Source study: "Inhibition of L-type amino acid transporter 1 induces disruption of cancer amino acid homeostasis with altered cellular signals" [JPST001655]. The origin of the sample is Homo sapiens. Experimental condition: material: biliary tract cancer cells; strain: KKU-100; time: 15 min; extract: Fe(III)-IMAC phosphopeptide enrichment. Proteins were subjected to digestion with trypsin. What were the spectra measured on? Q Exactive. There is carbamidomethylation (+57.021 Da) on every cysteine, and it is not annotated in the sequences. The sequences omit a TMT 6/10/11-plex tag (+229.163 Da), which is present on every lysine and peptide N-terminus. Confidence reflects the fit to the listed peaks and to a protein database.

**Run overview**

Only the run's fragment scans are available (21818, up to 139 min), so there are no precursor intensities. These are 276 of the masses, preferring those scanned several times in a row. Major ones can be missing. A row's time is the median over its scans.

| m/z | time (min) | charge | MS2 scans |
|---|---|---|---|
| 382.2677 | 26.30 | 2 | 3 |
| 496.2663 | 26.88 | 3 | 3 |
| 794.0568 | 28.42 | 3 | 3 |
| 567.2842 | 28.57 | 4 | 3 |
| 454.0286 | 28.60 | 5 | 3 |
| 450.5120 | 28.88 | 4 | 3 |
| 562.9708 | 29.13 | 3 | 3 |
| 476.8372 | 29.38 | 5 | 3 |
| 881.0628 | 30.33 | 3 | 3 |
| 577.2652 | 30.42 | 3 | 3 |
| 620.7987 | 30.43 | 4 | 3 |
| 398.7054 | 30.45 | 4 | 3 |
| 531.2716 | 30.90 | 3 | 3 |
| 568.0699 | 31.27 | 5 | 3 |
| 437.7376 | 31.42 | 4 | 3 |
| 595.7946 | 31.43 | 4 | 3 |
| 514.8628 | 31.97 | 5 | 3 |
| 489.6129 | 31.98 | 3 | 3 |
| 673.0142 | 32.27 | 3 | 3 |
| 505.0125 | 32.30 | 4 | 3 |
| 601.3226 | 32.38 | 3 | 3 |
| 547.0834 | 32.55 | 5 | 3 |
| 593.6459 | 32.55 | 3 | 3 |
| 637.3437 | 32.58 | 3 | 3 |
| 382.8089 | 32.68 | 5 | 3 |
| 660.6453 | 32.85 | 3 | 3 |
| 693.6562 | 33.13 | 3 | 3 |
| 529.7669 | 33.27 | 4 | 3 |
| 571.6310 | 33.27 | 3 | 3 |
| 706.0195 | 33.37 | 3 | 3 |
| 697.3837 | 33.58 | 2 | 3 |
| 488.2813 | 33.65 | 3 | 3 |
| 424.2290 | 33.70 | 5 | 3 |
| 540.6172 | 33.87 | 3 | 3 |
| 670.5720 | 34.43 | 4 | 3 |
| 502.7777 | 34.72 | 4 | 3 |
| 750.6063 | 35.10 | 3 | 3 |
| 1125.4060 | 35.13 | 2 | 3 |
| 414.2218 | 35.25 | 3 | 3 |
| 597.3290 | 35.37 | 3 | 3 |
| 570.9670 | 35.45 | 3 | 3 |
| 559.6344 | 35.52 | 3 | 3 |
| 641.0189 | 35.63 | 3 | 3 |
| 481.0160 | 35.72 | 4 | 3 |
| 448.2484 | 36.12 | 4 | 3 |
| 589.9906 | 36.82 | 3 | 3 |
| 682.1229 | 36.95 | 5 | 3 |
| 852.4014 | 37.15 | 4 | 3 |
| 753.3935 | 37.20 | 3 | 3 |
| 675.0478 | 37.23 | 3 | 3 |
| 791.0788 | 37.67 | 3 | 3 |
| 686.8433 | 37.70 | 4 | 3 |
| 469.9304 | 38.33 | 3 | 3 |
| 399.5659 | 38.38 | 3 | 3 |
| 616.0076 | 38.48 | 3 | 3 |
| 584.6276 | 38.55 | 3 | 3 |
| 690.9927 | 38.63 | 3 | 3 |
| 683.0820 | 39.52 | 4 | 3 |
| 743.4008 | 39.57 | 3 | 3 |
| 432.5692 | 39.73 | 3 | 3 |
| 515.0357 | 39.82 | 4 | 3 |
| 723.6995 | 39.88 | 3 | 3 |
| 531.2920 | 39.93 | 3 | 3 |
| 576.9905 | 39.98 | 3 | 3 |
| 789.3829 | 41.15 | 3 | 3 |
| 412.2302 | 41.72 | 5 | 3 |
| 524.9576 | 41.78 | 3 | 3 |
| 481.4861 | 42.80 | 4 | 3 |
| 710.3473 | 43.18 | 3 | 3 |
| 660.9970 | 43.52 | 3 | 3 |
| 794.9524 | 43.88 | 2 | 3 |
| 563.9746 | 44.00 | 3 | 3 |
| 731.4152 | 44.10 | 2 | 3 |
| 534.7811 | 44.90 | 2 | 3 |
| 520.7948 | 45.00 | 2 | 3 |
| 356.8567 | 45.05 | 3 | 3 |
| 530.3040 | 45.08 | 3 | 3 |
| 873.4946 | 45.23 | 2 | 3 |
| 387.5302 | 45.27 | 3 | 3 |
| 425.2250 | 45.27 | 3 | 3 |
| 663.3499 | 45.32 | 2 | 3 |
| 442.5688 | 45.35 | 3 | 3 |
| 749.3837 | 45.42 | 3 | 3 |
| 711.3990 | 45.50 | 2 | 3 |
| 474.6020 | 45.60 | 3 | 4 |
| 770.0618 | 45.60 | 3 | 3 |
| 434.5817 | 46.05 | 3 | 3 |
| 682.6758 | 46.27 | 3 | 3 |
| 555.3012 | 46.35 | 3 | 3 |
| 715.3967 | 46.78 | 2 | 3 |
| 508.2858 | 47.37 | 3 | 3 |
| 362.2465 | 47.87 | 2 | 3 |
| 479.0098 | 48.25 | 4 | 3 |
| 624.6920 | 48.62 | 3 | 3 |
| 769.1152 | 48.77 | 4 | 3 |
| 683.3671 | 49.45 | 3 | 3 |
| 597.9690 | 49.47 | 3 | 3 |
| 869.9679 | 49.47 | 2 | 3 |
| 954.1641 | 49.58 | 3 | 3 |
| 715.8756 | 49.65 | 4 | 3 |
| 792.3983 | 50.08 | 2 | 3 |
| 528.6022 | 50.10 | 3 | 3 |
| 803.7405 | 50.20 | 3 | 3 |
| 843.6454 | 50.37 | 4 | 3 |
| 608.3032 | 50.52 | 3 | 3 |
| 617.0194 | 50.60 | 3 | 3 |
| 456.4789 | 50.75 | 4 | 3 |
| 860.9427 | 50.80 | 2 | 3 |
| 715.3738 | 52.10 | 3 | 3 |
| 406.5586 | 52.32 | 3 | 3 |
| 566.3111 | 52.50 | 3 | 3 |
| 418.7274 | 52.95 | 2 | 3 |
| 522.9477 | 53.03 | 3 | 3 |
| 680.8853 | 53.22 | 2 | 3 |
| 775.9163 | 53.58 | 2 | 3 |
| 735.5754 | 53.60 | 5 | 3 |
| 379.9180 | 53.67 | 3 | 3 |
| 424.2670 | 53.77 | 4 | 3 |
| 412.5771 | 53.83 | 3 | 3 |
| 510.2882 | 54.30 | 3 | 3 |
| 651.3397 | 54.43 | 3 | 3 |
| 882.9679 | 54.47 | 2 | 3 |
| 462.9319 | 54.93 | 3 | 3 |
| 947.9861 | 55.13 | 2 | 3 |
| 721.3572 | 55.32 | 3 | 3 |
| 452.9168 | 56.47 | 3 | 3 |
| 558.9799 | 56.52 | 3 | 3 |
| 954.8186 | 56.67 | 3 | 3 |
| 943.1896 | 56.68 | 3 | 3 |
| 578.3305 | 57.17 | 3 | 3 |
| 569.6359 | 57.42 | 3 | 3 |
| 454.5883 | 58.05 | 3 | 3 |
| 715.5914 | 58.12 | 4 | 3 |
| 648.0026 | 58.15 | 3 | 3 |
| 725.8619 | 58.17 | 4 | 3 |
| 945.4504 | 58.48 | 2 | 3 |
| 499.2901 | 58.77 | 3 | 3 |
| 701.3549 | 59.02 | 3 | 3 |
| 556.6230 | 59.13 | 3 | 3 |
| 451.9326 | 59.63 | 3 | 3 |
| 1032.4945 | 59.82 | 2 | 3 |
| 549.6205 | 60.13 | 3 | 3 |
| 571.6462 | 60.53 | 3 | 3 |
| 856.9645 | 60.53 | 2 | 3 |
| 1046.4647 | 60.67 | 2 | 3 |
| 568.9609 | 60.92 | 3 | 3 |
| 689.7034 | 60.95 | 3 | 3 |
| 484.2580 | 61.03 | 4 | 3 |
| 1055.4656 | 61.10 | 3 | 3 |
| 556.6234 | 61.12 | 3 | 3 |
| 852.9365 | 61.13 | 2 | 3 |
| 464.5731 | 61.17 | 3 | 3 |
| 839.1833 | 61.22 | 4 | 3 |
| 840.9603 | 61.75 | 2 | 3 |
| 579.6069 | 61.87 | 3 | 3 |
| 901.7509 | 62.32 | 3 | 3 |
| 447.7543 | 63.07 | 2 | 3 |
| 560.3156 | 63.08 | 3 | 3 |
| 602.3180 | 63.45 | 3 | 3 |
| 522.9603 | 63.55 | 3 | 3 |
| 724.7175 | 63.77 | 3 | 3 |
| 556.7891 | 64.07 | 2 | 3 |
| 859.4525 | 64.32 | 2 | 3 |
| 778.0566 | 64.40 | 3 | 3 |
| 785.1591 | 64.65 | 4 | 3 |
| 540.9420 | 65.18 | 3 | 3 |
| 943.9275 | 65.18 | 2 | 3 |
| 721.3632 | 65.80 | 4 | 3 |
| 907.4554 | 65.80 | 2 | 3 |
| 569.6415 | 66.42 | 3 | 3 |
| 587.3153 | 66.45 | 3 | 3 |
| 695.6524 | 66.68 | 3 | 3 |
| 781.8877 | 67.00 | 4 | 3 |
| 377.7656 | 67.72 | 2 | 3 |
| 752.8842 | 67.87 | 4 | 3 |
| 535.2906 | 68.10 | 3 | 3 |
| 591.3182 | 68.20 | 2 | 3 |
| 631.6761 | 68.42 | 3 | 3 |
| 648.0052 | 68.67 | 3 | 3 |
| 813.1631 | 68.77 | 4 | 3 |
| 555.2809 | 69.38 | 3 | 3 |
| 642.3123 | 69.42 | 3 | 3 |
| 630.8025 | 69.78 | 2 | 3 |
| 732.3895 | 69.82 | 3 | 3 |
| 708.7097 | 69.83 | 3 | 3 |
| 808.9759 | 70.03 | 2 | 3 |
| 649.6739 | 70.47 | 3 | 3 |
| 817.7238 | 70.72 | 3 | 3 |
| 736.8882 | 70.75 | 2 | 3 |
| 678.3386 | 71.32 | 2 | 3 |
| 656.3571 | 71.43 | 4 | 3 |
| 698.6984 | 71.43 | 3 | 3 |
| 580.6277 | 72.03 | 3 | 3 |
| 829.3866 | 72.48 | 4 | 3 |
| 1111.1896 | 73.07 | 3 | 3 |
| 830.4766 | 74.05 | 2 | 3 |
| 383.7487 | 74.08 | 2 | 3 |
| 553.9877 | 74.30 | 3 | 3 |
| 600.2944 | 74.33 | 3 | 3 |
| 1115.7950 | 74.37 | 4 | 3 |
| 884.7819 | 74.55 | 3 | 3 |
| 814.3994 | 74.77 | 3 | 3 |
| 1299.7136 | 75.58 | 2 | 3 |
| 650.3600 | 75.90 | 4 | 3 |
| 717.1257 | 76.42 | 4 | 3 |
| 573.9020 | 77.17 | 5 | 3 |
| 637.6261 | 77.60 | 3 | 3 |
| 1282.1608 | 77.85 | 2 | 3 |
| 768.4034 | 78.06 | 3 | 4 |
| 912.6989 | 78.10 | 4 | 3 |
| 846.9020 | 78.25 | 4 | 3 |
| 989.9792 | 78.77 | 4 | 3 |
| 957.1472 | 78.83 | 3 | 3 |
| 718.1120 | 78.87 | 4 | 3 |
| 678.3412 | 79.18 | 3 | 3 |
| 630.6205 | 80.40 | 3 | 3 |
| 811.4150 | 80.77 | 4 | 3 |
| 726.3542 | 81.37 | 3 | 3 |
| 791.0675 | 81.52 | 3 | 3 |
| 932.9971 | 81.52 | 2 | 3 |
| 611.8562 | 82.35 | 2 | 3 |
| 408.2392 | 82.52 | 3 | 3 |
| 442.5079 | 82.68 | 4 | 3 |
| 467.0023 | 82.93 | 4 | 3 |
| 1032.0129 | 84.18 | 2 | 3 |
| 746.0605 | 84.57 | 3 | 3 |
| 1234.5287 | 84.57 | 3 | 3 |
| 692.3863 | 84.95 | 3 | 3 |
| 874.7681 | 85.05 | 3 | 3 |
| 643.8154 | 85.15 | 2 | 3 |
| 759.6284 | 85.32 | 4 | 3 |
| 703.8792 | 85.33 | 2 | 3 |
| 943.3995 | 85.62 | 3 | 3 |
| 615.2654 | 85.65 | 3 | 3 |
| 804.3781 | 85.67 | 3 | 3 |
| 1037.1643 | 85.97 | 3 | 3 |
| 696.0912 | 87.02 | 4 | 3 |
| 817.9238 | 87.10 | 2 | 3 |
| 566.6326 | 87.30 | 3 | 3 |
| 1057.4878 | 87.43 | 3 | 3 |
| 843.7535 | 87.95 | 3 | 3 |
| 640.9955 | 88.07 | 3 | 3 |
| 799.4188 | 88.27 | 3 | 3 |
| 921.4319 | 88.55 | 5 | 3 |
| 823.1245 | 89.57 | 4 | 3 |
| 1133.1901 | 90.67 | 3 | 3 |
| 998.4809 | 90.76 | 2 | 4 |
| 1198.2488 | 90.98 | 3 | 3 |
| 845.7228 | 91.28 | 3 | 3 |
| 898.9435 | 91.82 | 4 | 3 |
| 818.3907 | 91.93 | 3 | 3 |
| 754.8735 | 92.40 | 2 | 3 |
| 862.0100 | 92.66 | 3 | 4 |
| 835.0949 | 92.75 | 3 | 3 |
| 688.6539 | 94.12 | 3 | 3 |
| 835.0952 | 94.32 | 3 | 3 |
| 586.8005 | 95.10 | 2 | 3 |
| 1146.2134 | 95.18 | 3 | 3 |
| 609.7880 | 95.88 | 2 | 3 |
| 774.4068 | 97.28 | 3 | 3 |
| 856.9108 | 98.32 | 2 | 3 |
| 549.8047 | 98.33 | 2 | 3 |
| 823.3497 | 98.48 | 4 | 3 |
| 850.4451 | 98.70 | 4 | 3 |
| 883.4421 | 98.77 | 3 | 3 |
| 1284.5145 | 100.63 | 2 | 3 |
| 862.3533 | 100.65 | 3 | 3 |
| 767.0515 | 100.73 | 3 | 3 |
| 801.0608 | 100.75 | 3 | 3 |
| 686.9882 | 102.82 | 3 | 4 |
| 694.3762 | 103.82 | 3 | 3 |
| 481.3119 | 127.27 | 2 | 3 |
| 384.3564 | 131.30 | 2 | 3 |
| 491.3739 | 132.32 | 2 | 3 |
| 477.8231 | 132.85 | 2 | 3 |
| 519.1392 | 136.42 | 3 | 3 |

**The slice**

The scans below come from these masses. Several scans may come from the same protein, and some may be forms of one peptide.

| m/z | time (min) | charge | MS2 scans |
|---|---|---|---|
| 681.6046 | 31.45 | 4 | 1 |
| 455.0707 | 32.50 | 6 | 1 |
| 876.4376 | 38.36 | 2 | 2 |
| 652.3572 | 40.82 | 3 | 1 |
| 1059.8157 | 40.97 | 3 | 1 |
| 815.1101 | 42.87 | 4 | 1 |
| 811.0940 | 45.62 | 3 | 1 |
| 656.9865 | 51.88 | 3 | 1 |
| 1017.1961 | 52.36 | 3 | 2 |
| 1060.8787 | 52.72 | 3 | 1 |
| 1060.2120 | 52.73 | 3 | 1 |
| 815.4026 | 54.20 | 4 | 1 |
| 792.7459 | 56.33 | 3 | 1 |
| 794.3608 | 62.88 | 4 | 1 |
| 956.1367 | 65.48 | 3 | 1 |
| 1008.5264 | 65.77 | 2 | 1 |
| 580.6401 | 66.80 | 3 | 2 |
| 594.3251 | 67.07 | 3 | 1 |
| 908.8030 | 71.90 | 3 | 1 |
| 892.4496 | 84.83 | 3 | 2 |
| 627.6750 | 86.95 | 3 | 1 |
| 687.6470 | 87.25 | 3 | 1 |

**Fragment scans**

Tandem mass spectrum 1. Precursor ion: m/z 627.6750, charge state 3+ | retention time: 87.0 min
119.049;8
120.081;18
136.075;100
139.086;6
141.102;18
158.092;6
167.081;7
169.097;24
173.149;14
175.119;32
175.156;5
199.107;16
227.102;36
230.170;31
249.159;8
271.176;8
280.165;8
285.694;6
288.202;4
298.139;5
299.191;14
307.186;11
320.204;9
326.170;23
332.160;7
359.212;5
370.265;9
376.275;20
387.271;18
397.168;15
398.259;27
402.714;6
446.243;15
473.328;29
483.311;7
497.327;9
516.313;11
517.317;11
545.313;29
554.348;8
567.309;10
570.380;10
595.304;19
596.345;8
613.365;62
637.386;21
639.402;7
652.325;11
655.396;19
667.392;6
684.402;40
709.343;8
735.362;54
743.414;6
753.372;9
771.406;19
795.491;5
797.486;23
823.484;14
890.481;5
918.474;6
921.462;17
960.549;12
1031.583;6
Peptide: S[+79.9663]VVGTPAYLAPEVLR
Probability correct: 0.99
Could also be: -
Ions assigned: 175.12 [y1 +R], 288.20 [y2 +L], 387.27 [y3 +V], 516.31 [y4 +E], 613.37 [y5 +P], 307.19 [y5(2+)], 684.40 [y6 +A], 797.49 [y7 +L], 960.55 [y8 +Y], 1031.58 [y9 +A], 397.17 [b1 +S[+79.9663]], 595.30 [b3 +VV], 652.33 [b4 +G], 753.37 [b5 +T], 921.46 [b7 +PA], 158.09 [y1-NH3], 271.18 [y2-NH3], 398.26 [b2-H3PO4], 497.33 [b3-H3PO4], 554.35 [b4-H3PO4], 655.40 [b5-H3PO4], 735.36 [b5-H2O], 823.48 [b7-H3PO4], 567.31 [a3], 141.10 [int PA-CO], 169.10 [int PA], 199.11 [int TP], 227.10 [int PE], 298.14 [int APE], 326.17 [int PEV], 332.16 [int PAY], 136.08 [Imm-Y], 230.17 [cleaved tag]

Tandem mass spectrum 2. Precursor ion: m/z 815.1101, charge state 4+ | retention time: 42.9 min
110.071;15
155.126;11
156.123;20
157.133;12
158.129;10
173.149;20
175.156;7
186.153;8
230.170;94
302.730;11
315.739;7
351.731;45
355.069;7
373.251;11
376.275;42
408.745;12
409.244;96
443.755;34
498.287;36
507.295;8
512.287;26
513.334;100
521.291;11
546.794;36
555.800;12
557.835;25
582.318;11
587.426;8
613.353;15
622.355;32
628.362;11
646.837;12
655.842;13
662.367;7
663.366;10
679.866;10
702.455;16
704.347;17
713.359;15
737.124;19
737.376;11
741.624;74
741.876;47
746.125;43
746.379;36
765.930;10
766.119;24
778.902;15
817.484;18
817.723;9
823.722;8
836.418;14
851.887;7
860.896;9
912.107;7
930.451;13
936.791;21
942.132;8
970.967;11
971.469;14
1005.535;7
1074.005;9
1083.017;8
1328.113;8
Peptide: KDDS[+79.9663]HS[+79.9663]AEDS[+79.9663]EDEKEDHK
Probability correct: 0.85
Could also be: -
Ions assigned: 376.28 [y1 +K], 513.33 [y2 +H], 628.36 [y3 +D], 557.84 [y5(2+) +KE], 622.36 [y6(2+) +E], 679.87 [y7(2+) +D], 587.43 [b1 +K], 702.46 [b2 +D], 351.73 [b2(2+)], 817.48 [b3 +D], 409.24 [b3(2+)], 613.35 [y6-H2O(2+)], 778.90 [y9-H3PO4(2+)], 836.42 [y10-H3PO4(2+)], 443.76 [b4-H3PO4(2+)], 512.29 [b5-H3PO4(2+)], 110.07 [Imm-H], 230.17 [cleaved tag]

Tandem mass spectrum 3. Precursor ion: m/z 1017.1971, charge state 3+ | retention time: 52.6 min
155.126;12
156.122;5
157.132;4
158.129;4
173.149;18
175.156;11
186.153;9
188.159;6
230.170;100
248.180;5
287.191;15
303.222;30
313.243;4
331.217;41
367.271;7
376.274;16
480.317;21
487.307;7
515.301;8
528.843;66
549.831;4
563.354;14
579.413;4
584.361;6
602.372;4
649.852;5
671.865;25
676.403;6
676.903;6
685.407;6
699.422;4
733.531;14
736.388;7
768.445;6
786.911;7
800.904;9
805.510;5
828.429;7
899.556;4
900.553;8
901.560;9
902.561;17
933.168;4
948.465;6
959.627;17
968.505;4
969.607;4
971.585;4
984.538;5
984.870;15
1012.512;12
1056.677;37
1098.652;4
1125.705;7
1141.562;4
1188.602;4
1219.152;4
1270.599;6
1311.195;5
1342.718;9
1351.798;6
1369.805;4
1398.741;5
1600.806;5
Peptide: TPSPKEEDEEPES[+79.9663]PPEKK
Probability correct: 0.99
Could also be: -
Ions assigned: 376.27 [y1 +K], 733.53 [y2 +K], 367.27 [y2(2+)], 959.63 [y4 +PE], 480.32 [y4(2+)], 1056.68 [y5 +P], 528.84 [y5(2+)], 331.22 [b1 +T], 515.30 [b3 +PS], 969.61 [b5 +PK], 1098.65 [b6 +E], 549.83 [b6(2+)], 1342.72 [b8 +ED], 671.87 [b8(2+)], 736.39 [b9(2+) +E], 1600.81 [b10 +E], 800.90 [b10(2+)], 1125.71 [y6-H3PO4], 563.35 [y6-H3PO4(2+)], 1351.80 [y8-H3PO4], 676.40 [y8-H3PO4(2+)], 1219.15 [y15-H3PO4(2+)], 1311.20 [y17-H3PO4(2+)], 948.47 [b13-H3PO4(2+)], 303.22 [a1], 487.31 [a3], 984.54 [prec-H3PO4(3+)], 584.36 [int PKE], 768.45 [int PSPKE], 828.43 [int PKEED], 230.17 [cleaved tag], 676.90 [y8-H3PO4(2+) M+1], 984.87 [prec-H3PO4(3+) M+1]

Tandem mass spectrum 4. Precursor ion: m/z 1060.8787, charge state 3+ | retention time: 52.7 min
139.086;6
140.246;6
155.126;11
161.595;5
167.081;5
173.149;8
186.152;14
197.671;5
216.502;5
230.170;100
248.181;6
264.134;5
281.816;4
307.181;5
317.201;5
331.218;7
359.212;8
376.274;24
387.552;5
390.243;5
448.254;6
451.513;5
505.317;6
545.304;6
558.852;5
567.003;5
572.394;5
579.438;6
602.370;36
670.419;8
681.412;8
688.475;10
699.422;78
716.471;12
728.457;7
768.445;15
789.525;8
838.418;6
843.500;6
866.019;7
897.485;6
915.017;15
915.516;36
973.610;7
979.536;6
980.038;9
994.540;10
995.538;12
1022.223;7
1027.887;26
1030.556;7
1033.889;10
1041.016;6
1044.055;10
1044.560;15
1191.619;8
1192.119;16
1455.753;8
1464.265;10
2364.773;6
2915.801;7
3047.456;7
Peptide: EKTPSPKEEDEEPES[+79.9663]PPEK with an M+2 precursor
Probability correct: 0.99
Could also be: -
Ions assigned: 376.27 [y1 +K], 505.32 [y2 +E], 602.37 [y3 +P], 699.42 [y4 +P], 359.21 [b1 +E], 716.47 [b2 +K], 728.46 [b7(2+)], 915.02 [b10(2+) +EED], 979.54 [b11(2+) +E], 1044.06 [b12(2+) +E], 681.41 [y4-H2O], 768.45 [y5-H3PO4], 897.49 [y6-H3PO4], 994.54 [y7-H3PO4], 1191.62 [b15-H3PO4(2+)], 331.22 [a1], 688.48 [a2], 789.53 [a3], 230.17 [cleaved tag], 915.52 [b10(2+) M+1], 980.04 [b11(2+) M+1], 995.54 [y7-H3PO4 M+1], 1044.56 [b12(2+) M+1], 1192.12 [b15-H3PO4(2+) M+1]

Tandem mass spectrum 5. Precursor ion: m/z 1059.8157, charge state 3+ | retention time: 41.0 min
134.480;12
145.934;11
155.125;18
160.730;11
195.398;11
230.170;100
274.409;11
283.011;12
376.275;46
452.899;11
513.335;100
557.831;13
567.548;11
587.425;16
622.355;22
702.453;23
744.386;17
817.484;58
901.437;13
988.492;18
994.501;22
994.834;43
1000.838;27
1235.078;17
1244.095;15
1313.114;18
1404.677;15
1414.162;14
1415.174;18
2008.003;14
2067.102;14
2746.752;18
Peptide: KDDSHS[+79.9663]AEDS[+79.9663]EDEKEDHK
Probability correct: 0.40
Could also be: KDDS[+79.9663]HSAEDS[+79.9663]EDEKEDHK (0.30); KDDS[+79.9663]HS[+79.9663]AEDSEDEKEDHK (0.20)
Too few site-determining ions to place the modification firmly.
Ions assigned (top candidate): 376.28 [y1 +K], 513.34 [y2 +H], 557.83 [y5(2+) +KED], 622.36 [y6(2+) +E], 744.39 [y8(2+) +ED], 587.43 [b1 +K], 702.45 [b2 +D], 817.48 [b3 +D], 230.17 [cleaved tag]

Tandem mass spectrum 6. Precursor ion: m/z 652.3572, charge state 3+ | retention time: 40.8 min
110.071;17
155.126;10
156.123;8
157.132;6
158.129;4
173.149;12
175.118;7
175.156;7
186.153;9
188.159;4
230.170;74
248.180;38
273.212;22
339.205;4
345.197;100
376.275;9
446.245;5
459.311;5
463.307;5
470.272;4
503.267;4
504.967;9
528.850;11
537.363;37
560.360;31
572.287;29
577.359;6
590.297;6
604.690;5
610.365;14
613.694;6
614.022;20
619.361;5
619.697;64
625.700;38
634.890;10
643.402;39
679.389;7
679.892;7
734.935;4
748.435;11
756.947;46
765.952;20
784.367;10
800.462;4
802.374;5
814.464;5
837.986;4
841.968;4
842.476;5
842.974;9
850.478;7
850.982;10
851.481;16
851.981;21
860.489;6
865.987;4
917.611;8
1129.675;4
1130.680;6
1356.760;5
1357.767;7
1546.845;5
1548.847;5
Peptide: none found

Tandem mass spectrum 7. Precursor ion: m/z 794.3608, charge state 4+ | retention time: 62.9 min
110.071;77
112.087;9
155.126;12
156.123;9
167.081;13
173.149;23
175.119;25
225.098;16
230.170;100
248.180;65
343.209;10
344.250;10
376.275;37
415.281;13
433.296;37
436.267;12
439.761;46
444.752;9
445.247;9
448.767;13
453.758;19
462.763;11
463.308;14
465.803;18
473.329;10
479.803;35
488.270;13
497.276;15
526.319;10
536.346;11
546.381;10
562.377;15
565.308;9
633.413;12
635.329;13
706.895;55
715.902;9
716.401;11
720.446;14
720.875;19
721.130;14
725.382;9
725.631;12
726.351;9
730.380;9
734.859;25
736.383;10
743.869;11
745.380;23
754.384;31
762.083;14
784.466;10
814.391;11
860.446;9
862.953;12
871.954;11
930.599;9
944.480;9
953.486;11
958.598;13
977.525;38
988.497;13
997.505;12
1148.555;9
Peptide: RLSGGSHS[+79.9663]YGGES[+79.9663]PRLS[+79.9663]PCSSIGK
Probability correct: 0.15
Could also be: RLSGGS[+79.9663]HSYGGES[+79.9663]PRLS[+79.9663]PCSSIGK (0.15); RLSGGSHS[+79.9663]Y[+79.9663]GGES[+79.9663]PRLSPCSSIGK (0.10); RLSGGS[+79.9663]HSY[+79.9663]GGES[+79.9663]PRLSPCSSIGK (0.10)
Too few site-determining ions to place the modification firmly.
Ions assigned (top candidate): 376.28 [y1 +K], 433.30 [y2 +G], 546.38 [y3 +I], 633.41 [y4 +S], 720.45 [y5 +S], 977.53 [y7 +PC], 462.76 [b7(2+)], 706.90 [y11-H3PO4(2+)], 453.76 [b7-H2O(2+)], 497.28 [b8-H3PO4(2+)], 110.07 [Imm-H], 112.09 [Imm-R-NH3], 230.17 [cleaved tag]

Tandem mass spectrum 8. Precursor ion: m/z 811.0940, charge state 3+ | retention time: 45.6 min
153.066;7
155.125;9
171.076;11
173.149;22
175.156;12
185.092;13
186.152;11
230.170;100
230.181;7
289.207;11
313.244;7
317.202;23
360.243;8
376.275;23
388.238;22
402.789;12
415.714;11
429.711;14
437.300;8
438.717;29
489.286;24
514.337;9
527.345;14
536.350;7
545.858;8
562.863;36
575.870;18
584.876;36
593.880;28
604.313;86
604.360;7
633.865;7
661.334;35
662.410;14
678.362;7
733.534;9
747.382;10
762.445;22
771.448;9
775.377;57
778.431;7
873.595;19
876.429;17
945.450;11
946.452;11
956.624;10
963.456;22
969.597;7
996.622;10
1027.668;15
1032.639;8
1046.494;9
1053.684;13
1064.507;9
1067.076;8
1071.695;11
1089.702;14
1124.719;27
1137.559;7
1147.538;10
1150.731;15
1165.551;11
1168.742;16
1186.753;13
Peptide: SATDGNTSTTPPTS[+79.9663]AKK
Probability correct: 0.95
Could also be: -
Ions assigned: 376.28 [y1 +K], 733.53 [y2 +K], 402.79 [y3(2+) +A], 633.87 [y7(2+)], 778.43 [y10(2+) +STT], 317.20 [b1 +S], 388.24 [b2 +A], 489.29 [b3 +T], 604.31 [b4 +D], 661.33 [b5 +G], 775.38 [b6 +N], 876.43 [b7 +T], 963.46 [b8 +S], 1064.51 [b9 +T], 1165.55 [b10 +T], 873.60 [y4-H3PO4], 437.30 [y4-H3PO4(2+)], 1071.70 [y6-H3PO4], 536.35 [y6-H3PO4(2+)], 1168.74 [y7-H3PO4], 584.88 [y7-H3PO4(2+)], 945.45 [b8-H2O], 1046.49 [b9-H2O], 1147.54 [b10-H2O], 289.21 [a1], 360.24 [a2], 747.38 [a6], 1137.56 [a10], 230.17 [cleaved tag], 946.45 [b8-H2O M+1]

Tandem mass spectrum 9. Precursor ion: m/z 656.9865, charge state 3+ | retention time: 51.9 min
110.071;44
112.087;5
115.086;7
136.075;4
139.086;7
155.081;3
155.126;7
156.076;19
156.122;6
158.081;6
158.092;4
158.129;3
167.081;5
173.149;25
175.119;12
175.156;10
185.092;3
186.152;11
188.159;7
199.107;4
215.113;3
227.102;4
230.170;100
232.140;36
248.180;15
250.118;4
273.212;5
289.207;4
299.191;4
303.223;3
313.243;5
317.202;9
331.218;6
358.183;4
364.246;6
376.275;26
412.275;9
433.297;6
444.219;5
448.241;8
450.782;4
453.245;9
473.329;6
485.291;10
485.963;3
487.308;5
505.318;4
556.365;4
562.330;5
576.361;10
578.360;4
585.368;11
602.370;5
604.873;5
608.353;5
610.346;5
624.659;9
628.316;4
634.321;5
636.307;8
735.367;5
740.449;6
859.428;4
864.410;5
Peptide: SMWTEHKS[+79.9663]PDGR
Probability correct: 0.99
Could also be: -
Ions assigned: 175.12 [y1 +R], 232.14 [y2 +G], 444.22 [y4 +PD], 317.20 [b1 +S], 448.24 [b2 +M], 634.32 [b3 +W], 735.37 [b4 +T], 864.41 [b5 +E], 158.09 [y1-NH3], 215.11 [y2-NH3], 289.21 [a1], 110.07 [Imm-H], 112.09 [Imm-R-NH3], 230.17 [cleaved tag]

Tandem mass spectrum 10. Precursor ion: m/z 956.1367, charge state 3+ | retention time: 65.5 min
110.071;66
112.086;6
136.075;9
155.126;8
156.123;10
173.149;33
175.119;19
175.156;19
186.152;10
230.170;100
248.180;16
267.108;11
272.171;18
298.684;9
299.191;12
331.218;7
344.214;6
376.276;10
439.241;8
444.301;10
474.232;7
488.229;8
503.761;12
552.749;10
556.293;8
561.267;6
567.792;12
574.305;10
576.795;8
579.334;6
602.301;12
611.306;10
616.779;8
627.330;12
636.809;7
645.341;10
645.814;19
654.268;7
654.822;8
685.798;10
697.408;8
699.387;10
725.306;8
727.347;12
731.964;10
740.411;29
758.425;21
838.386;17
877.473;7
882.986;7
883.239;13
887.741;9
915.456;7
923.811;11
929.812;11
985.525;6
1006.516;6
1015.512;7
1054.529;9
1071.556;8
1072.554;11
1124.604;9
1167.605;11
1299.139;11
Peptide: S[+79.9663]QEALHEQSSYILSSAETPARPR
Probability correct: 0.99
Could also be: -
Ions assigned: 175.12 [y1 +R], 272.17 [y2 +P], 298.68 [y5(2+) +PAR], 697.41 [y6 +T], 1071.56 [y10], 654.27 [b3 +S[+79.9663]QE], 725.31 [b4 +A], 838.39 [b5 +L], 488.23 [b6(2+) +H], 552.75 [b7(2+) +E], 616.78 [b8(2+) +Q], 579.33 [y5-NH3], 1054.53 [y10-NH3], 1167.61 [y11-NH3], 556.29 [b3-H3PO4], 627.33 [b4-H3PO4], 740.41 [b5-H3PO4], 877.47 [b6-H3PO4], 439.24 [b6-H3PO4(2+)], 1006.52 [b7-H3PO4], 503.76 [b7-H3PO4(2+)], 567.79 [b8-H3PO4(2+)], 611.31 [b9-H3PO4(2+)], 654.82 [b10-H3PO4(2+)], 110.07 [Imm-H], 112.09 [Imm-R-NH3], 136.08 [Imm-Y], 230.17 [cleaved tag], 1072.55 [y10 M+1]

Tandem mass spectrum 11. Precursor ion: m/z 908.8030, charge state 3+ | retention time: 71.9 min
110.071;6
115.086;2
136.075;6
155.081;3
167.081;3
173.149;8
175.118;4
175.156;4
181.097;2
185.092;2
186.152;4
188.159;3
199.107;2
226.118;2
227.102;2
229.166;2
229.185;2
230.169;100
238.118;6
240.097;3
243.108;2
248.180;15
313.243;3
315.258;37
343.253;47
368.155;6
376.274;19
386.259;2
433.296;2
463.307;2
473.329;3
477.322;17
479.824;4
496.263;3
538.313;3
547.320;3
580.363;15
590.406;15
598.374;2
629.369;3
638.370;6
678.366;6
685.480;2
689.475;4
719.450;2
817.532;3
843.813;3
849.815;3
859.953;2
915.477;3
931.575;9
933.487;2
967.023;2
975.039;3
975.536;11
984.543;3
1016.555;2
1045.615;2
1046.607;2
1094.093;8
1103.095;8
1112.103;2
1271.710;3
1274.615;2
Peptide: IPGT[+79.9663]PGAGGRLS[+79.9663]PENNQVLTK
Probability correct: 0.99
Could also be: -
Ions assigned: 376.27 [y1 +K], 477.32 [y2 +T], 590.41 [y3 +L], 689.48 [y4 +V], 817.53 [y5 +Q], 931.58 [y6 +N], 1045.62 [y7 +N], 1271.71 [y9 +PE], 343.25 [b1 +I], 975.04 [y17-H3PO4(2+)], 580.36 [b4-H3PO4], 538.31 [b10-H3PO4(2+)], 315.26 [a1], 226.12 [int PGA], 243.11 [int GAGG], 496.26 [int PGAGGR], 230.17 [cleaved tag]

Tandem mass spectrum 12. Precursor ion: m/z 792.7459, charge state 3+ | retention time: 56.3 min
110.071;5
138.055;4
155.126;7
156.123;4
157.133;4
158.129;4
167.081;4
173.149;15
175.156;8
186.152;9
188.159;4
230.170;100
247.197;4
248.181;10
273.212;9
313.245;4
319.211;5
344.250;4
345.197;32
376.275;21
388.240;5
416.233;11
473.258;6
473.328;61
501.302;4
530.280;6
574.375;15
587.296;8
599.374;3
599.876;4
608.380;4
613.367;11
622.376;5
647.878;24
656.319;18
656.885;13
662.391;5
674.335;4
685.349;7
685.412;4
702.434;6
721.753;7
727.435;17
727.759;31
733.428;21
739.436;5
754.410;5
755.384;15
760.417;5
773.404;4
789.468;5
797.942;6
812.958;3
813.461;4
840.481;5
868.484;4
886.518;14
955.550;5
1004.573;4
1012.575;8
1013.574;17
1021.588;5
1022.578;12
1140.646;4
Peptide: DAGGGS[+79.9663]VLKS[+79.9663]PSQTPK
Probability correct: 0.95
Could also be: -
Ions assigned: 376.28 [y1 +K], 473.33 [y2 +P], 574.38 [y3 +T], 702.43 [y4 +Q], 789.47 [y5 +S], 886.52 [y6 +P], 345.20 [b1 +D], 416.23 [b2 +A], 473.26 [b3 +G], 530.28 [b4 +G], 587.30 [b5 +G], 685.41 [y4-NH3], 656.32 [b6-H3PO4], 755.38 [b7-H3PO4], 613.37 [b9-H3PO4(2+)], 388.24 [a2], 230.17 [cleaved tag]

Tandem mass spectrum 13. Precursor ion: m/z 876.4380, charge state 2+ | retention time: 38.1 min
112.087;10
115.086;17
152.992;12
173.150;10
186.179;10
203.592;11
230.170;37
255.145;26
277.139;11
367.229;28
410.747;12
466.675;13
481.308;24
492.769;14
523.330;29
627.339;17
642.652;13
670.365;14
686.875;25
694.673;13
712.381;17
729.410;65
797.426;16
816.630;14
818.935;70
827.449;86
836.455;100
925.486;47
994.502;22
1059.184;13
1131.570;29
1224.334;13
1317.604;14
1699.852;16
Peptide: HRHS[+79.9663]PTGPPGFPR
Probability correct: 0.90
Could also be: -
Ions assigned: 670.37 [y6], 925.49 [y9 +PTG], 367.23 [b1 +H], 523.33 [b2 +R], 255.15 [y2-NH3], 994.50 [y10-H3PO4], 1131.57 [y11-H3PO4], 729.41 [b4-H3PO4], 492.77 [b7-H3PO4(2+)], 827.45 [prec-H3PO4(2+)], 112.09 [Imm-R-NH3], 230.17 [cleaved tag]

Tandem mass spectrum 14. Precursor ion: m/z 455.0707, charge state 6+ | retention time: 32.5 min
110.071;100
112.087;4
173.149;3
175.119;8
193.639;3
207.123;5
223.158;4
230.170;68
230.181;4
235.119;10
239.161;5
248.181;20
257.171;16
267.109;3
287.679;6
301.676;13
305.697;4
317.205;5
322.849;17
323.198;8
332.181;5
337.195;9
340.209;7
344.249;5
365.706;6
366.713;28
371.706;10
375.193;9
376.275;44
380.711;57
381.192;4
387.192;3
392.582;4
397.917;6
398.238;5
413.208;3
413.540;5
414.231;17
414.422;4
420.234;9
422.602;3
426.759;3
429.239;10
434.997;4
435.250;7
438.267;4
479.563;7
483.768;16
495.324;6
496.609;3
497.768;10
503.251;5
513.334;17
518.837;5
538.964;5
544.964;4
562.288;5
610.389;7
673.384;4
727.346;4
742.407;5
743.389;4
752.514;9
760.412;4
Peptide: RSEASPHENTNHKS[+79.9663]PHK with an M+2 precursor
Probability correct: 0.95
Could also be: -
Ions assigned: 376.28 [y1 +K], 513.33 [y2 +H], 257.17 [y2(2+)], 610.39 [y3 +P], 305.70 [y3(2+)], 193.64 [b1(2+) +R], 301.68 [b3(2+) +SE], 673.38 [b4 +A], 337.20 [b4(2+)], 760.41 [b5 +S], 380.71 [b5(2+)], 429.24 [b6(2+) +P], 497.77 [b7(2+) +H], 332.18 [b7(3+)], 562.29 [b8(2+) +E], 375.19 [b8(3+)], 413.21 [b9(3+) +N], 495.32 [y2-H2O], 340.21 [y4-H3PO4(2+)], 518.84 [y5-H3PO4(2+)], 742.41 [b5-H2O], 743.39 [b5-NH3], 371.71 [b5-H2O(2+)], 420.23 [b6-H2O(2+)], 207.12 [int PH-CO], 235.12 [int PH], 267.11 [int HE], 110.07 [Imm-H], 112.09 [Imm-R-NH3], 230.17 [cleaved tag], 413.54 [b9(3+) M+1]

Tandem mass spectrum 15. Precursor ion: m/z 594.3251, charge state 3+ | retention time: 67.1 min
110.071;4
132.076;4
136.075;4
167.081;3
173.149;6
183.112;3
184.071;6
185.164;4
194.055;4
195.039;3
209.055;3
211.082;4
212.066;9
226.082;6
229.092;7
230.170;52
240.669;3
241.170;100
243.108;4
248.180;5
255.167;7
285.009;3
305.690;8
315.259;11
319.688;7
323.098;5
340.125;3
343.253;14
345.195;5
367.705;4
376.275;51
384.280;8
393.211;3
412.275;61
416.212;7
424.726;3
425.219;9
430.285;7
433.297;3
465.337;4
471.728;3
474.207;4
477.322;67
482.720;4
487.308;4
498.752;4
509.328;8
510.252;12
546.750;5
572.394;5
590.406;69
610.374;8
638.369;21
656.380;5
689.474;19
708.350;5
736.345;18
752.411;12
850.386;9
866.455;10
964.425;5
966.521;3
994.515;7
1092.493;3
Against scan 11, the neutral mass is about 943.43 Da lighter. Shared peaks include scan 11's b1, y1, y2, y3 and y4.
Peptide: LS[+79.9663]PENNQVLTK
Probability correct: 0.99
Could also be: -
Ions assigned: 376.28 [y1 +K], 477.32 [y2 +T], 590.41 [y3 +L], 689.47 [y4 +V], 343.25 [b1 +L], 510.25 [b2 +S[+79.9663]], 736.35 [b4 +PE], 850.39 [b5 +N], 964.43 [b6 +N], 1092.49 [b7 +Q], 572.39 [y3-H2O], 412.28 [b2-H3PO4], 509.33 [b3-H3PO4], 638.37 [b4-H3PO4], 752.41 [b5-H3PO4], 866.46 [b6-H3PO4], 994.52 [b7-H3PO4], 315.26 [a1], 708.35 [a4], 229.09 [int NN], 243.11 [int NQ], 230.17 [cleaved tag]

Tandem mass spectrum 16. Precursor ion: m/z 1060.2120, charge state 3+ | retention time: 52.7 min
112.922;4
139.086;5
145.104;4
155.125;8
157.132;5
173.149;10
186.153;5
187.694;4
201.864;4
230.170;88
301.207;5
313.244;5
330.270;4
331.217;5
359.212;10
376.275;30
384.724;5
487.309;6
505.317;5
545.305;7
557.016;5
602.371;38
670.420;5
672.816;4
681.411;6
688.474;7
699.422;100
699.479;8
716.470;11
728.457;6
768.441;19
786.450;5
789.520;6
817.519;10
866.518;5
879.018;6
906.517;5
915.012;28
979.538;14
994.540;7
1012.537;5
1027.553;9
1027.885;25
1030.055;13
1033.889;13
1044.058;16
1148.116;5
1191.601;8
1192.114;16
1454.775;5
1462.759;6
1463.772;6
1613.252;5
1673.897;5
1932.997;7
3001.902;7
Peptide: EKTPSPKEEDEEPES[+79.9663]PPEK
Probability correct: 0.99
Could also be: -
Ions assigned: 376.28 [y1 +K], 505.32 [y2 +E], 602.37 [y3 +P], 699.42 [y4 +P], 359.21 [b1 +E], 716.47 [b2 +K], 817.52 [b3 +T], 728.46 [b7(2+)], 915.01 [b10(2+) +EED], 979.54 [b11(2+) +E], 1044.06 [b12(2+) +E], 487.31 [y2-H2O], 681.41 [y4-H2O], 768.44 [y5-H3PO4], 384.72 [y5-H3PO4(2+)], 994.54 [y7-H3PO4], 331.22 [a1], 688.47 [a2], 789.52 [a3], 1027.55 [prec-H3PO4(3+)], 230.17 [cleaved tag], 1027.89 [prec-H3PO4(3+) M+1]

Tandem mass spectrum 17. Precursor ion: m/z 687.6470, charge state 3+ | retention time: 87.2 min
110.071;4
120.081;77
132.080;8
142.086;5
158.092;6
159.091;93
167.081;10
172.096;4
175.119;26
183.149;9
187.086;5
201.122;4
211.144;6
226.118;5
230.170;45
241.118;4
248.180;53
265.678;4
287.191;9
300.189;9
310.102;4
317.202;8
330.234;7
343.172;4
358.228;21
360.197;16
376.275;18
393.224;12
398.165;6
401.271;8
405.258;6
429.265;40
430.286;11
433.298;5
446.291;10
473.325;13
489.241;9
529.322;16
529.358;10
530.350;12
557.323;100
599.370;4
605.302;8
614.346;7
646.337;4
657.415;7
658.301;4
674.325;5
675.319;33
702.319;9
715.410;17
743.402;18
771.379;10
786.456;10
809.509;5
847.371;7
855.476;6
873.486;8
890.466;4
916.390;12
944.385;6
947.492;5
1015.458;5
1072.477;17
Peptide: GAAQWFGVS[+79.9663]GDWEGQR with an M+1 precursor
Probability correct: 0.99
Could also be: -
Ions assigned: 175.12 [y1 +R], 360.20 [y3 +GQ], 489.24 [y4 +E], 675.32 [y5 +W], 847.37 [y7 +GD], 287.19 [b1 +G], 358.23 [b2 +A], 429.27 [b3 +A], 557.32 [b4 +Q], 743.40 [b5 +W], 890.47 [b6 +F], 947.49 [b7 +G], 158.09 [y1-NH3], 343.17 [y3-NH3], 916.39 [y8-H3PO4], 1015.46 [y9-H3PO4], 1072.48 [y10-H3PO4], 330.23 [a2], 401.27 [a3], 715.41 [a5], 120.08 [Imm-F], 159.09 [Imm-W], 230.17 [cleaved tag]

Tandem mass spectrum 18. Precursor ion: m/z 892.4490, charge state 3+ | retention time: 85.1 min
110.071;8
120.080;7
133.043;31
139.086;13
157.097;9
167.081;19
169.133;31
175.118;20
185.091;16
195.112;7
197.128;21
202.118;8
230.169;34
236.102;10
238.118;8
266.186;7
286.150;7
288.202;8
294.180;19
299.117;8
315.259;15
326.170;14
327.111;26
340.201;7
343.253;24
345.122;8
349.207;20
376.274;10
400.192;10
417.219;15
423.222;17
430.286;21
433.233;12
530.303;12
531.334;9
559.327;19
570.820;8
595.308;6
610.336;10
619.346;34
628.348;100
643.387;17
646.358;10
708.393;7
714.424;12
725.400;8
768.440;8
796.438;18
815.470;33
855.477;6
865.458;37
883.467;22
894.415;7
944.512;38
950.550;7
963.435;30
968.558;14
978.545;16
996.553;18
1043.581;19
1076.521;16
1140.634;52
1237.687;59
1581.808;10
Peptide: LSES[+79.9663]PASLPSCPPVETALINQR
Probability correct: 0.99
Could also be: -
Ions assigned: 175.12 [y1 +R], 417.22 [y3 +NQ], 530.30 [y4 +I], 643.39 [y5 +L], 714.42 [y6 +A], 815.47 [y7 +T], 944.51 [y8 +E], 1043.58 [y9 +V], 1140.63 [y10 +P], 570.82 [y10(2+)], 1237.69 [y11 +P], 619.35 [y11(2+)], 1581.81 [y14 +PSC], 343.25 [b1 +L], 430.29 [b2 +S], 559.33 [b3 +E], 894.42 [b6 +S[+79.9663]PA], 286.15 [y2-NH3], 400.19 [y3-NH3], 610.34 [y11-H2O(2+)], 628.35 [b4-H3PO4], 725.40 [b5-H3PO4], 796.44 [b6-H3PO4], 883.47 [b7-H3PO4], 963.44 [b7-H2O], 996.55 [b8-H3PO4], 1076.52 [b8-H2O], 315.26 [a1], 531.33 [a3], 157.10 [int PS-CO], 167.08 [int PS-H2O], 169.13 [int PV-CO], 185.09 [int PS], 195.11 [int PP], 197.13 [int PV], 294.18 [int PPV], 326.17 [int PVE], 327.11 [int PSC-H2O], 345.12 [int PSC], 423.22 [int PPVE], 595.31 [int PPVETA], 133.04 [Imm-C(cam)], 230.17 [cleaved tag]

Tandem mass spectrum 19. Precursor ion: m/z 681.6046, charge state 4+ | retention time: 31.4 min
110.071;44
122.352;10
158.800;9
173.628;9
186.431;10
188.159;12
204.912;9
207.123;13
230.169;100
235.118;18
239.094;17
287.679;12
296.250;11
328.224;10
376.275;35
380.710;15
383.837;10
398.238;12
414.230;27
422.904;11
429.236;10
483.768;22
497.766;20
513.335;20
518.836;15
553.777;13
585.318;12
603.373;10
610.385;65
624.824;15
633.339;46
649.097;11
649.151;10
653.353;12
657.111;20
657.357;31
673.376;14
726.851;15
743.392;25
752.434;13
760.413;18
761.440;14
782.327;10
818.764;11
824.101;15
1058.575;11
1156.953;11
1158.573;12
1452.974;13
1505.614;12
Peptide: RSEASPHENTNHKS[+79.9663]PHK
Probability correct: 0.99
Could also be: -
Ions assigned: 376.28 [y1 +K], 513.34 [y2 +H], 610.39 [y3 +P], 673.38 [b4], 760.41 [b5 +S], 380.71 [b5(2+)], 429.24 [b6(2+) +P], 497.77 [b7(2+) +H], 726.85 [b11(2+)], 518.84 [y5-H3PO4(2+)], 585.32 [b3-NH3], 743.39 [b5-NH3], 553.78 [b8-NH3(2+)], 657.11 [prec-H3PO4(4+)], 110.07 [Imm-H], 230.17 [cleaved tag], 657.36 [prec-H3PO4(4+) M+1]

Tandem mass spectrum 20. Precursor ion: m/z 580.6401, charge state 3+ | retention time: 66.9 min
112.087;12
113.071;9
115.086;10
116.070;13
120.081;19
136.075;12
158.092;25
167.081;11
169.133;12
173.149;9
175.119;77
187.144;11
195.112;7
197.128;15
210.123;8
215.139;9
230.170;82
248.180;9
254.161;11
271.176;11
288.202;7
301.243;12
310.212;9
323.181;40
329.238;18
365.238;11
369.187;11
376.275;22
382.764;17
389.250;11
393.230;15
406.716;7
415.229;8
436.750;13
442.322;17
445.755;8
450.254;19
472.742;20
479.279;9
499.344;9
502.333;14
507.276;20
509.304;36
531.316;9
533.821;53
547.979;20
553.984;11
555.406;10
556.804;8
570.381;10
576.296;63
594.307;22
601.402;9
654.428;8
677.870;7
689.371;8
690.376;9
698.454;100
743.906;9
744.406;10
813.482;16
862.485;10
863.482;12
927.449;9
Peptide: YGGS[+79.9663]PRDPVLTLR
Probability correct: 0.99
Could also be: -
Ions assigned: 175.12 [y1 +R], 288.20 [y2 +L], 389.25 [y3 +T], 502.33 [y4 +L], 601.40 [y5 +V], 698.45 [y6 +P], 813.48 [y7 +D], 533.82 [y9(2+) +PR], 393.23 [b1 +Y], 450.25 [b2 +G], 507.28 [b3 +G], 158.09 [y1-NH3], 271.18 [y2-NH3], 576.30 [b4-H3PO4], 415.23 [b6-H3PO4(2+)], 472.74 [b7-H3PO4(2+)], 677.87 [b11-H3PO4(2+)], 365.24 [a1], 479.28 [a3], 547.98 [prec-H3PO4(3+)], 169.13 [int PV-CO], 187.14 [int LT-CO], 197.13 [int PV], 215.14 [int LT], 254.16 [int PR], 310.21 [int PVL], 369.19 [int PRD], 112.09 [Imm-R-NH3], 136.08 [Imm-Y], 230.17 [cleaved tag]

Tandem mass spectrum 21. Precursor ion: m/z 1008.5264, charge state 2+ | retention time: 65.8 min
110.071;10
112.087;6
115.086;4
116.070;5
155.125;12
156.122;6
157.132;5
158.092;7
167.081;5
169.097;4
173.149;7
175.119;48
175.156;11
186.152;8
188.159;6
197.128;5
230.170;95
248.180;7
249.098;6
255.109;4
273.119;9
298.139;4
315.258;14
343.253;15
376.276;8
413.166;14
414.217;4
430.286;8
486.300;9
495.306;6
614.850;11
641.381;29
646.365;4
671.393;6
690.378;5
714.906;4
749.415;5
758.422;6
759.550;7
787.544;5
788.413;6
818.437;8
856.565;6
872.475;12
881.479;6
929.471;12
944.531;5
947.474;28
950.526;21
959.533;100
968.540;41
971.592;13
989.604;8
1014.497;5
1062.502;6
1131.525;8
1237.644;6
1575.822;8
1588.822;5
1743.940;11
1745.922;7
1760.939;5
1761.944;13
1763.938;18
Peptide: LSKS[+79.9663]DEQLSSLDR
Probability correct: 0.99
Could also be: -
Ions assigned: 175.12 [y1 +R], 690.38 [y6], 818.44 [y7 +Q], 947.47 [y8 +E], 1062.50 [y9 +D], 343.25 [b1 +L], 430.29 [b2 +S], 787.54 [b3 +K], 158.09 [y1-NH3], 273.12 [y2-NH3], 929.47 [y8-H2O], 1131.53 [y10-H3PO4], 1575.82 [y12-H3PO4], 788.41 [y12-H3PO4(2+)], 856.57 [b4-H3PO4], 971.59 [b5-H3PO4], 614.85 [b7-H3PO4(2+)], 671.39 [b8-H3PO4(2+)], 714.91 [b9-H3PO4(2+)], 758.42 [b10-H3PO4(2+)], 1743.94 [b12-H3PO4], 872.48 [b12-H3PO4(2+)], 315.26 [a1], 759.55 [a3], 959.53 [prec-H3PO4(2+)], 112.09 [Imm-R-NH3], 230.17 [cleaved tag]

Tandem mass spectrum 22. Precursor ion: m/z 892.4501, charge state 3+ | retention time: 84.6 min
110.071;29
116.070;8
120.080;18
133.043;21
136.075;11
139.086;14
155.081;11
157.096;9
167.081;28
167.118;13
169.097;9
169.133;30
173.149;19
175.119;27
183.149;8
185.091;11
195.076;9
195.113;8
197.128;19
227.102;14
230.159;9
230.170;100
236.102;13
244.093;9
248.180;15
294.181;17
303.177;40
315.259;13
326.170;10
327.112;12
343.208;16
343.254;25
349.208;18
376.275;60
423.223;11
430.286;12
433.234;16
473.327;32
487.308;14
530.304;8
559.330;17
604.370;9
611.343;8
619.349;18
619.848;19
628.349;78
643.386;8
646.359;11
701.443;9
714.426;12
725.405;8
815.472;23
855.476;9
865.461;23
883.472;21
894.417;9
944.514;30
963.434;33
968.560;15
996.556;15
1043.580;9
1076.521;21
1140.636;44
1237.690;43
Same precursor as scan 18. Shared peaks include that scan's y5, y6, y7, y8, y9, y10, y11 and y11(2+).
Peptide: LSES[+79.9663]PASLPSCPPVETALINQR
Probability correct: 0.98
Could also be: -
Ions assigned: 175.12 [y1 +R], 303.18 [y2 +Q], 530.30 [y4 +IN], 643.39 [y5 +L], 714.43 [y6 +A], 815.47 [y7 +T], 944.51 [y8 +E], 1043.58 [y9 +V], 1140.64 [y10 +P], 1237.69 [y11 +P], 619.35 [y11(2+)], 343.25 [b1 +L], 430.29 [b2 +S], 559.33 [b3 +E], 894.42 [b6 +S[+79.9663]PA], 628.35 [b4-H3PO4], 725.41 [b5-H3PO4], 883.47 [b7-H3PO4], 963.43 [b7-H2O], 996.56 [b8-H3PO4], 1076.52 [b8-H2O], 315.26 [a1], 157.10 [int PS-CO], 167.08 [int PS-H2O], 167.12 [int PP-CO], 169.10 [int PA], 169.13 [int PV-CO], 185.09 [int PS], 195.11 [int PP], 197.13 [int PV], 294.18 [int PPV], 326.17 [int PVE], 423.22 [int PPVE], 611.34 [int PVETAL], 133.04 [Imm-C(cam)], 230.17 [cleaved tag], 619.85 [y11(2+) M+1]

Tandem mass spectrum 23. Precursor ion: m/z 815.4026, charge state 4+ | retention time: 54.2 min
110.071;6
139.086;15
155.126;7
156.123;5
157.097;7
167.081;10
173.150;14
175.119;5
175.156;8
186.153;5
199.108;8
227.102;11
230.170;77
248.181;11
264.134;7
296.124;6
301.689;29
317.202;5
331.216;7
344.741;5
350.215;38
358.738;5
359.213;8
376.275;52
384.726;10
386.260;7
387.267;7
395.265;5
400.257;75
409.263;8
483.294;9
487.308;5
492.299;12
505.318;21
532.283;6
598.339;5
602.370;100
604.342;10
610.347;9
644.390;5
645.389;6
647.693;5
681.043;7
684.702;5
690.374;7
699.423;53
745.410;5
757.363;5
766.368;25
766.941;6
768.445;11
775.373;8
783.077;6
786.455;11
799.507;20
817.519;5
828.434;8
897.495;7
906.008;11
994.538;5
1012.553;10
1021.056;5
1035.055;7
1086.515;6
Compared with scan 16, this peptide measures about 79.97 Da heavier. The peaks in common include that scan's b1, b3, y1, y2, y3 and y4. Shifted by that mass, divided by the ion's charge: scan 16's b7(2+) to 768.45.
Peptide: EKTPS[+79.9663]PKEEDEEPES[+79.9663]PPEK
Probability correct: 0.95
Could also be: -
Ions assigned: 376.28 [y1 +K], 505.32 [y2 +E], 602.37 [y3 +P], 301.69 [y3(2+)], 699.42 [y4 +P], 350.22 [y4(2+)], 359.21 [b1 +E], 358.74 [b2(2+) +K], 817.52 [b3 +T], 409.26 [b3(2+)], 768.45 [b7(2+)], 487.31 [y2-H2O], 384.73 [y5-H3PO4(2+)], 994.54 [y7-H3PO4], 799.51 [b3-H2O], 400.26 [b3-H2O(2+)], 492.30 [b5-H3PO4(2+)], 532.28 [b5-H2O(2+)], 906.01 [b10-H3PO4(2+)], 1035.06 [b12-H3PO4(2+)], 331.22 [a1], 199.11 [int TP], 227.10 [int EP], 828.43 [int PKEED], 230.17 [cleaved tag]

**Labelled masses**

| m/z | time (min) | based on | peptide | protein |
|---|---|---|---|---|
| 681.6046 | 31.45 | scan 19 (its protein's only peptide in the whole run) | RSEASPHENTNHKS[+79.9663]PHK | PALMD (rests on one peptide) |
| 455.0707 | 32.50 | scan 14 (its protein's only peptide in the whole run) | RSEASPHENTNHKS[+79.9663]PHK with an M+2 precursor | PALMD (rests on one peptide) |
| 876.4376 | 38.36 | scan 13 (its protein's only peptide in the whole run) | HRHS[+79.9663]PTGPPGFPR | RBM10 (or a close relative) (rests on one peptide) |
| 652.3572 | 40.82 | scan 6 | unknown | - |
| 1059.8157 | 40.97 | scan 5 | KDDSHS[+79.9663]AEDS[+79.9663]EDEKEDHK (site uncertain) | NUCKS1 |
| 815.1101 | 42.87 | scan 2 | KDDS[+79.9663]HS[+79.9663]AEDS[+79.9663]EDEKEDHK | NUCKS1 |
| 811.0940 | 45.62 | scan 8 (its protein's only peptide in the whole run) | SATDGNTSTTPPTS[+79.9663]AKK | CUL4B (rests on one peptide) |
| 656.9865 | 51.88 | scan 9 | SMWTEHKS[+79.9663]PDGR | PRPF40A |
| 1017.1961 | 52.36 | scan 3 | TPSPKEEDEEPES[+79.9663]PPEKK | NUCKS1 |
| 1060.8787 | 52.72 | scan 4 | EKTPSPKEEDEEPES[+79.9663]PPEK with an M+2 precursor | NUCKS1 |
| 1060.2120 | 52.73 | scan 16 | EKTPSPKEEDEEPES[+79.9663]PPEK | NUCKS1 |
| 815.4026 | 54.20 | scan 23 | EKTPS[+79.9663]PKEEDEEPES[+79.9663]PPEK | NUCKS1 |
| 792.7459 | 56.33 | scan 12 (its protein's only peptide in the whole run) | DAGGGS[+79.9663]VLKS[+79.9663]PSQTPK | HRH1 (rests on one peptide) |
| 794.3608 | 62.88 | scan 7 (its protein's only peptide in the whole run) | RLSGGSHS[+79.9663]YGGES[+79.9663]PRLS[+79.9663]PCSSIGK (only a guess) | RAPGEF1, if the peptide is right (rests on one peptide) |
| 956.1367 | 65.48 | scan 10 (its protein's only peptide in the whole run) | S[+79.9663]QEALHEQSSYILSSAETPARPR | USP40 (rests on one peptide) |
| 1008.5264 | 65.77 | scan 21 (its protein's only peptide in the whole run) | LSKS[+79.9663]DEQLSSLDR | RAPGEF1 (rests on one peptide) |
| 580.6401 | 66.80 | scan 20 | YGGS[+79.9663]PRDPVLTLR | ANKLE2 |
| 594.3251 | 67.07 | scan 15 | LS[+79.9663]PENNQVLTK | TAF12 |
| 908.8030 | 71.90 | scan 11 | IPGT[+79.9663]PGAGGRLS[+79.9663]PENNQVLTK | TAF12 |
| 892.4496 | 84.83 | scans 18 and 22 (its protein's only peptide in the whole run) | LSES[+79.9663]PASLPSCPPVETALINQR | ATG2A (rests on one peptide) |
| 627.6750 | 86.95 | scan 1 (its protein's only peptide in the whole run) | S[+79.9663]VVGTPAYLAPEVLR | PRKD3 (or a close relative) (rests on one peptide) |
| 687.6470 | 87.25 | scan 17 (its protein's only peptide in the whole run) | GAAQWFGVS[+79.9663]GDWEGQR with an M+1 precursor | RHBDF2 (rests on one peptide) |

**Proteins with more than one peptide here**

- Scans 2, 3, 4, 5, 16 and 23: 3 peptides of Nuclear ubiquitous casein and cyclin-dependent kinase substrate 1 (NUCKS1, Q9H1E3). These scans cover residues 70-87 and 200-219 of its 243 residues.
- Scans 11 and 15: 2 peptides of Transcription initiation factor TFIID subunit 12 (TAF12, Q16514). These scans cover residues 40-60 of its 161 residues.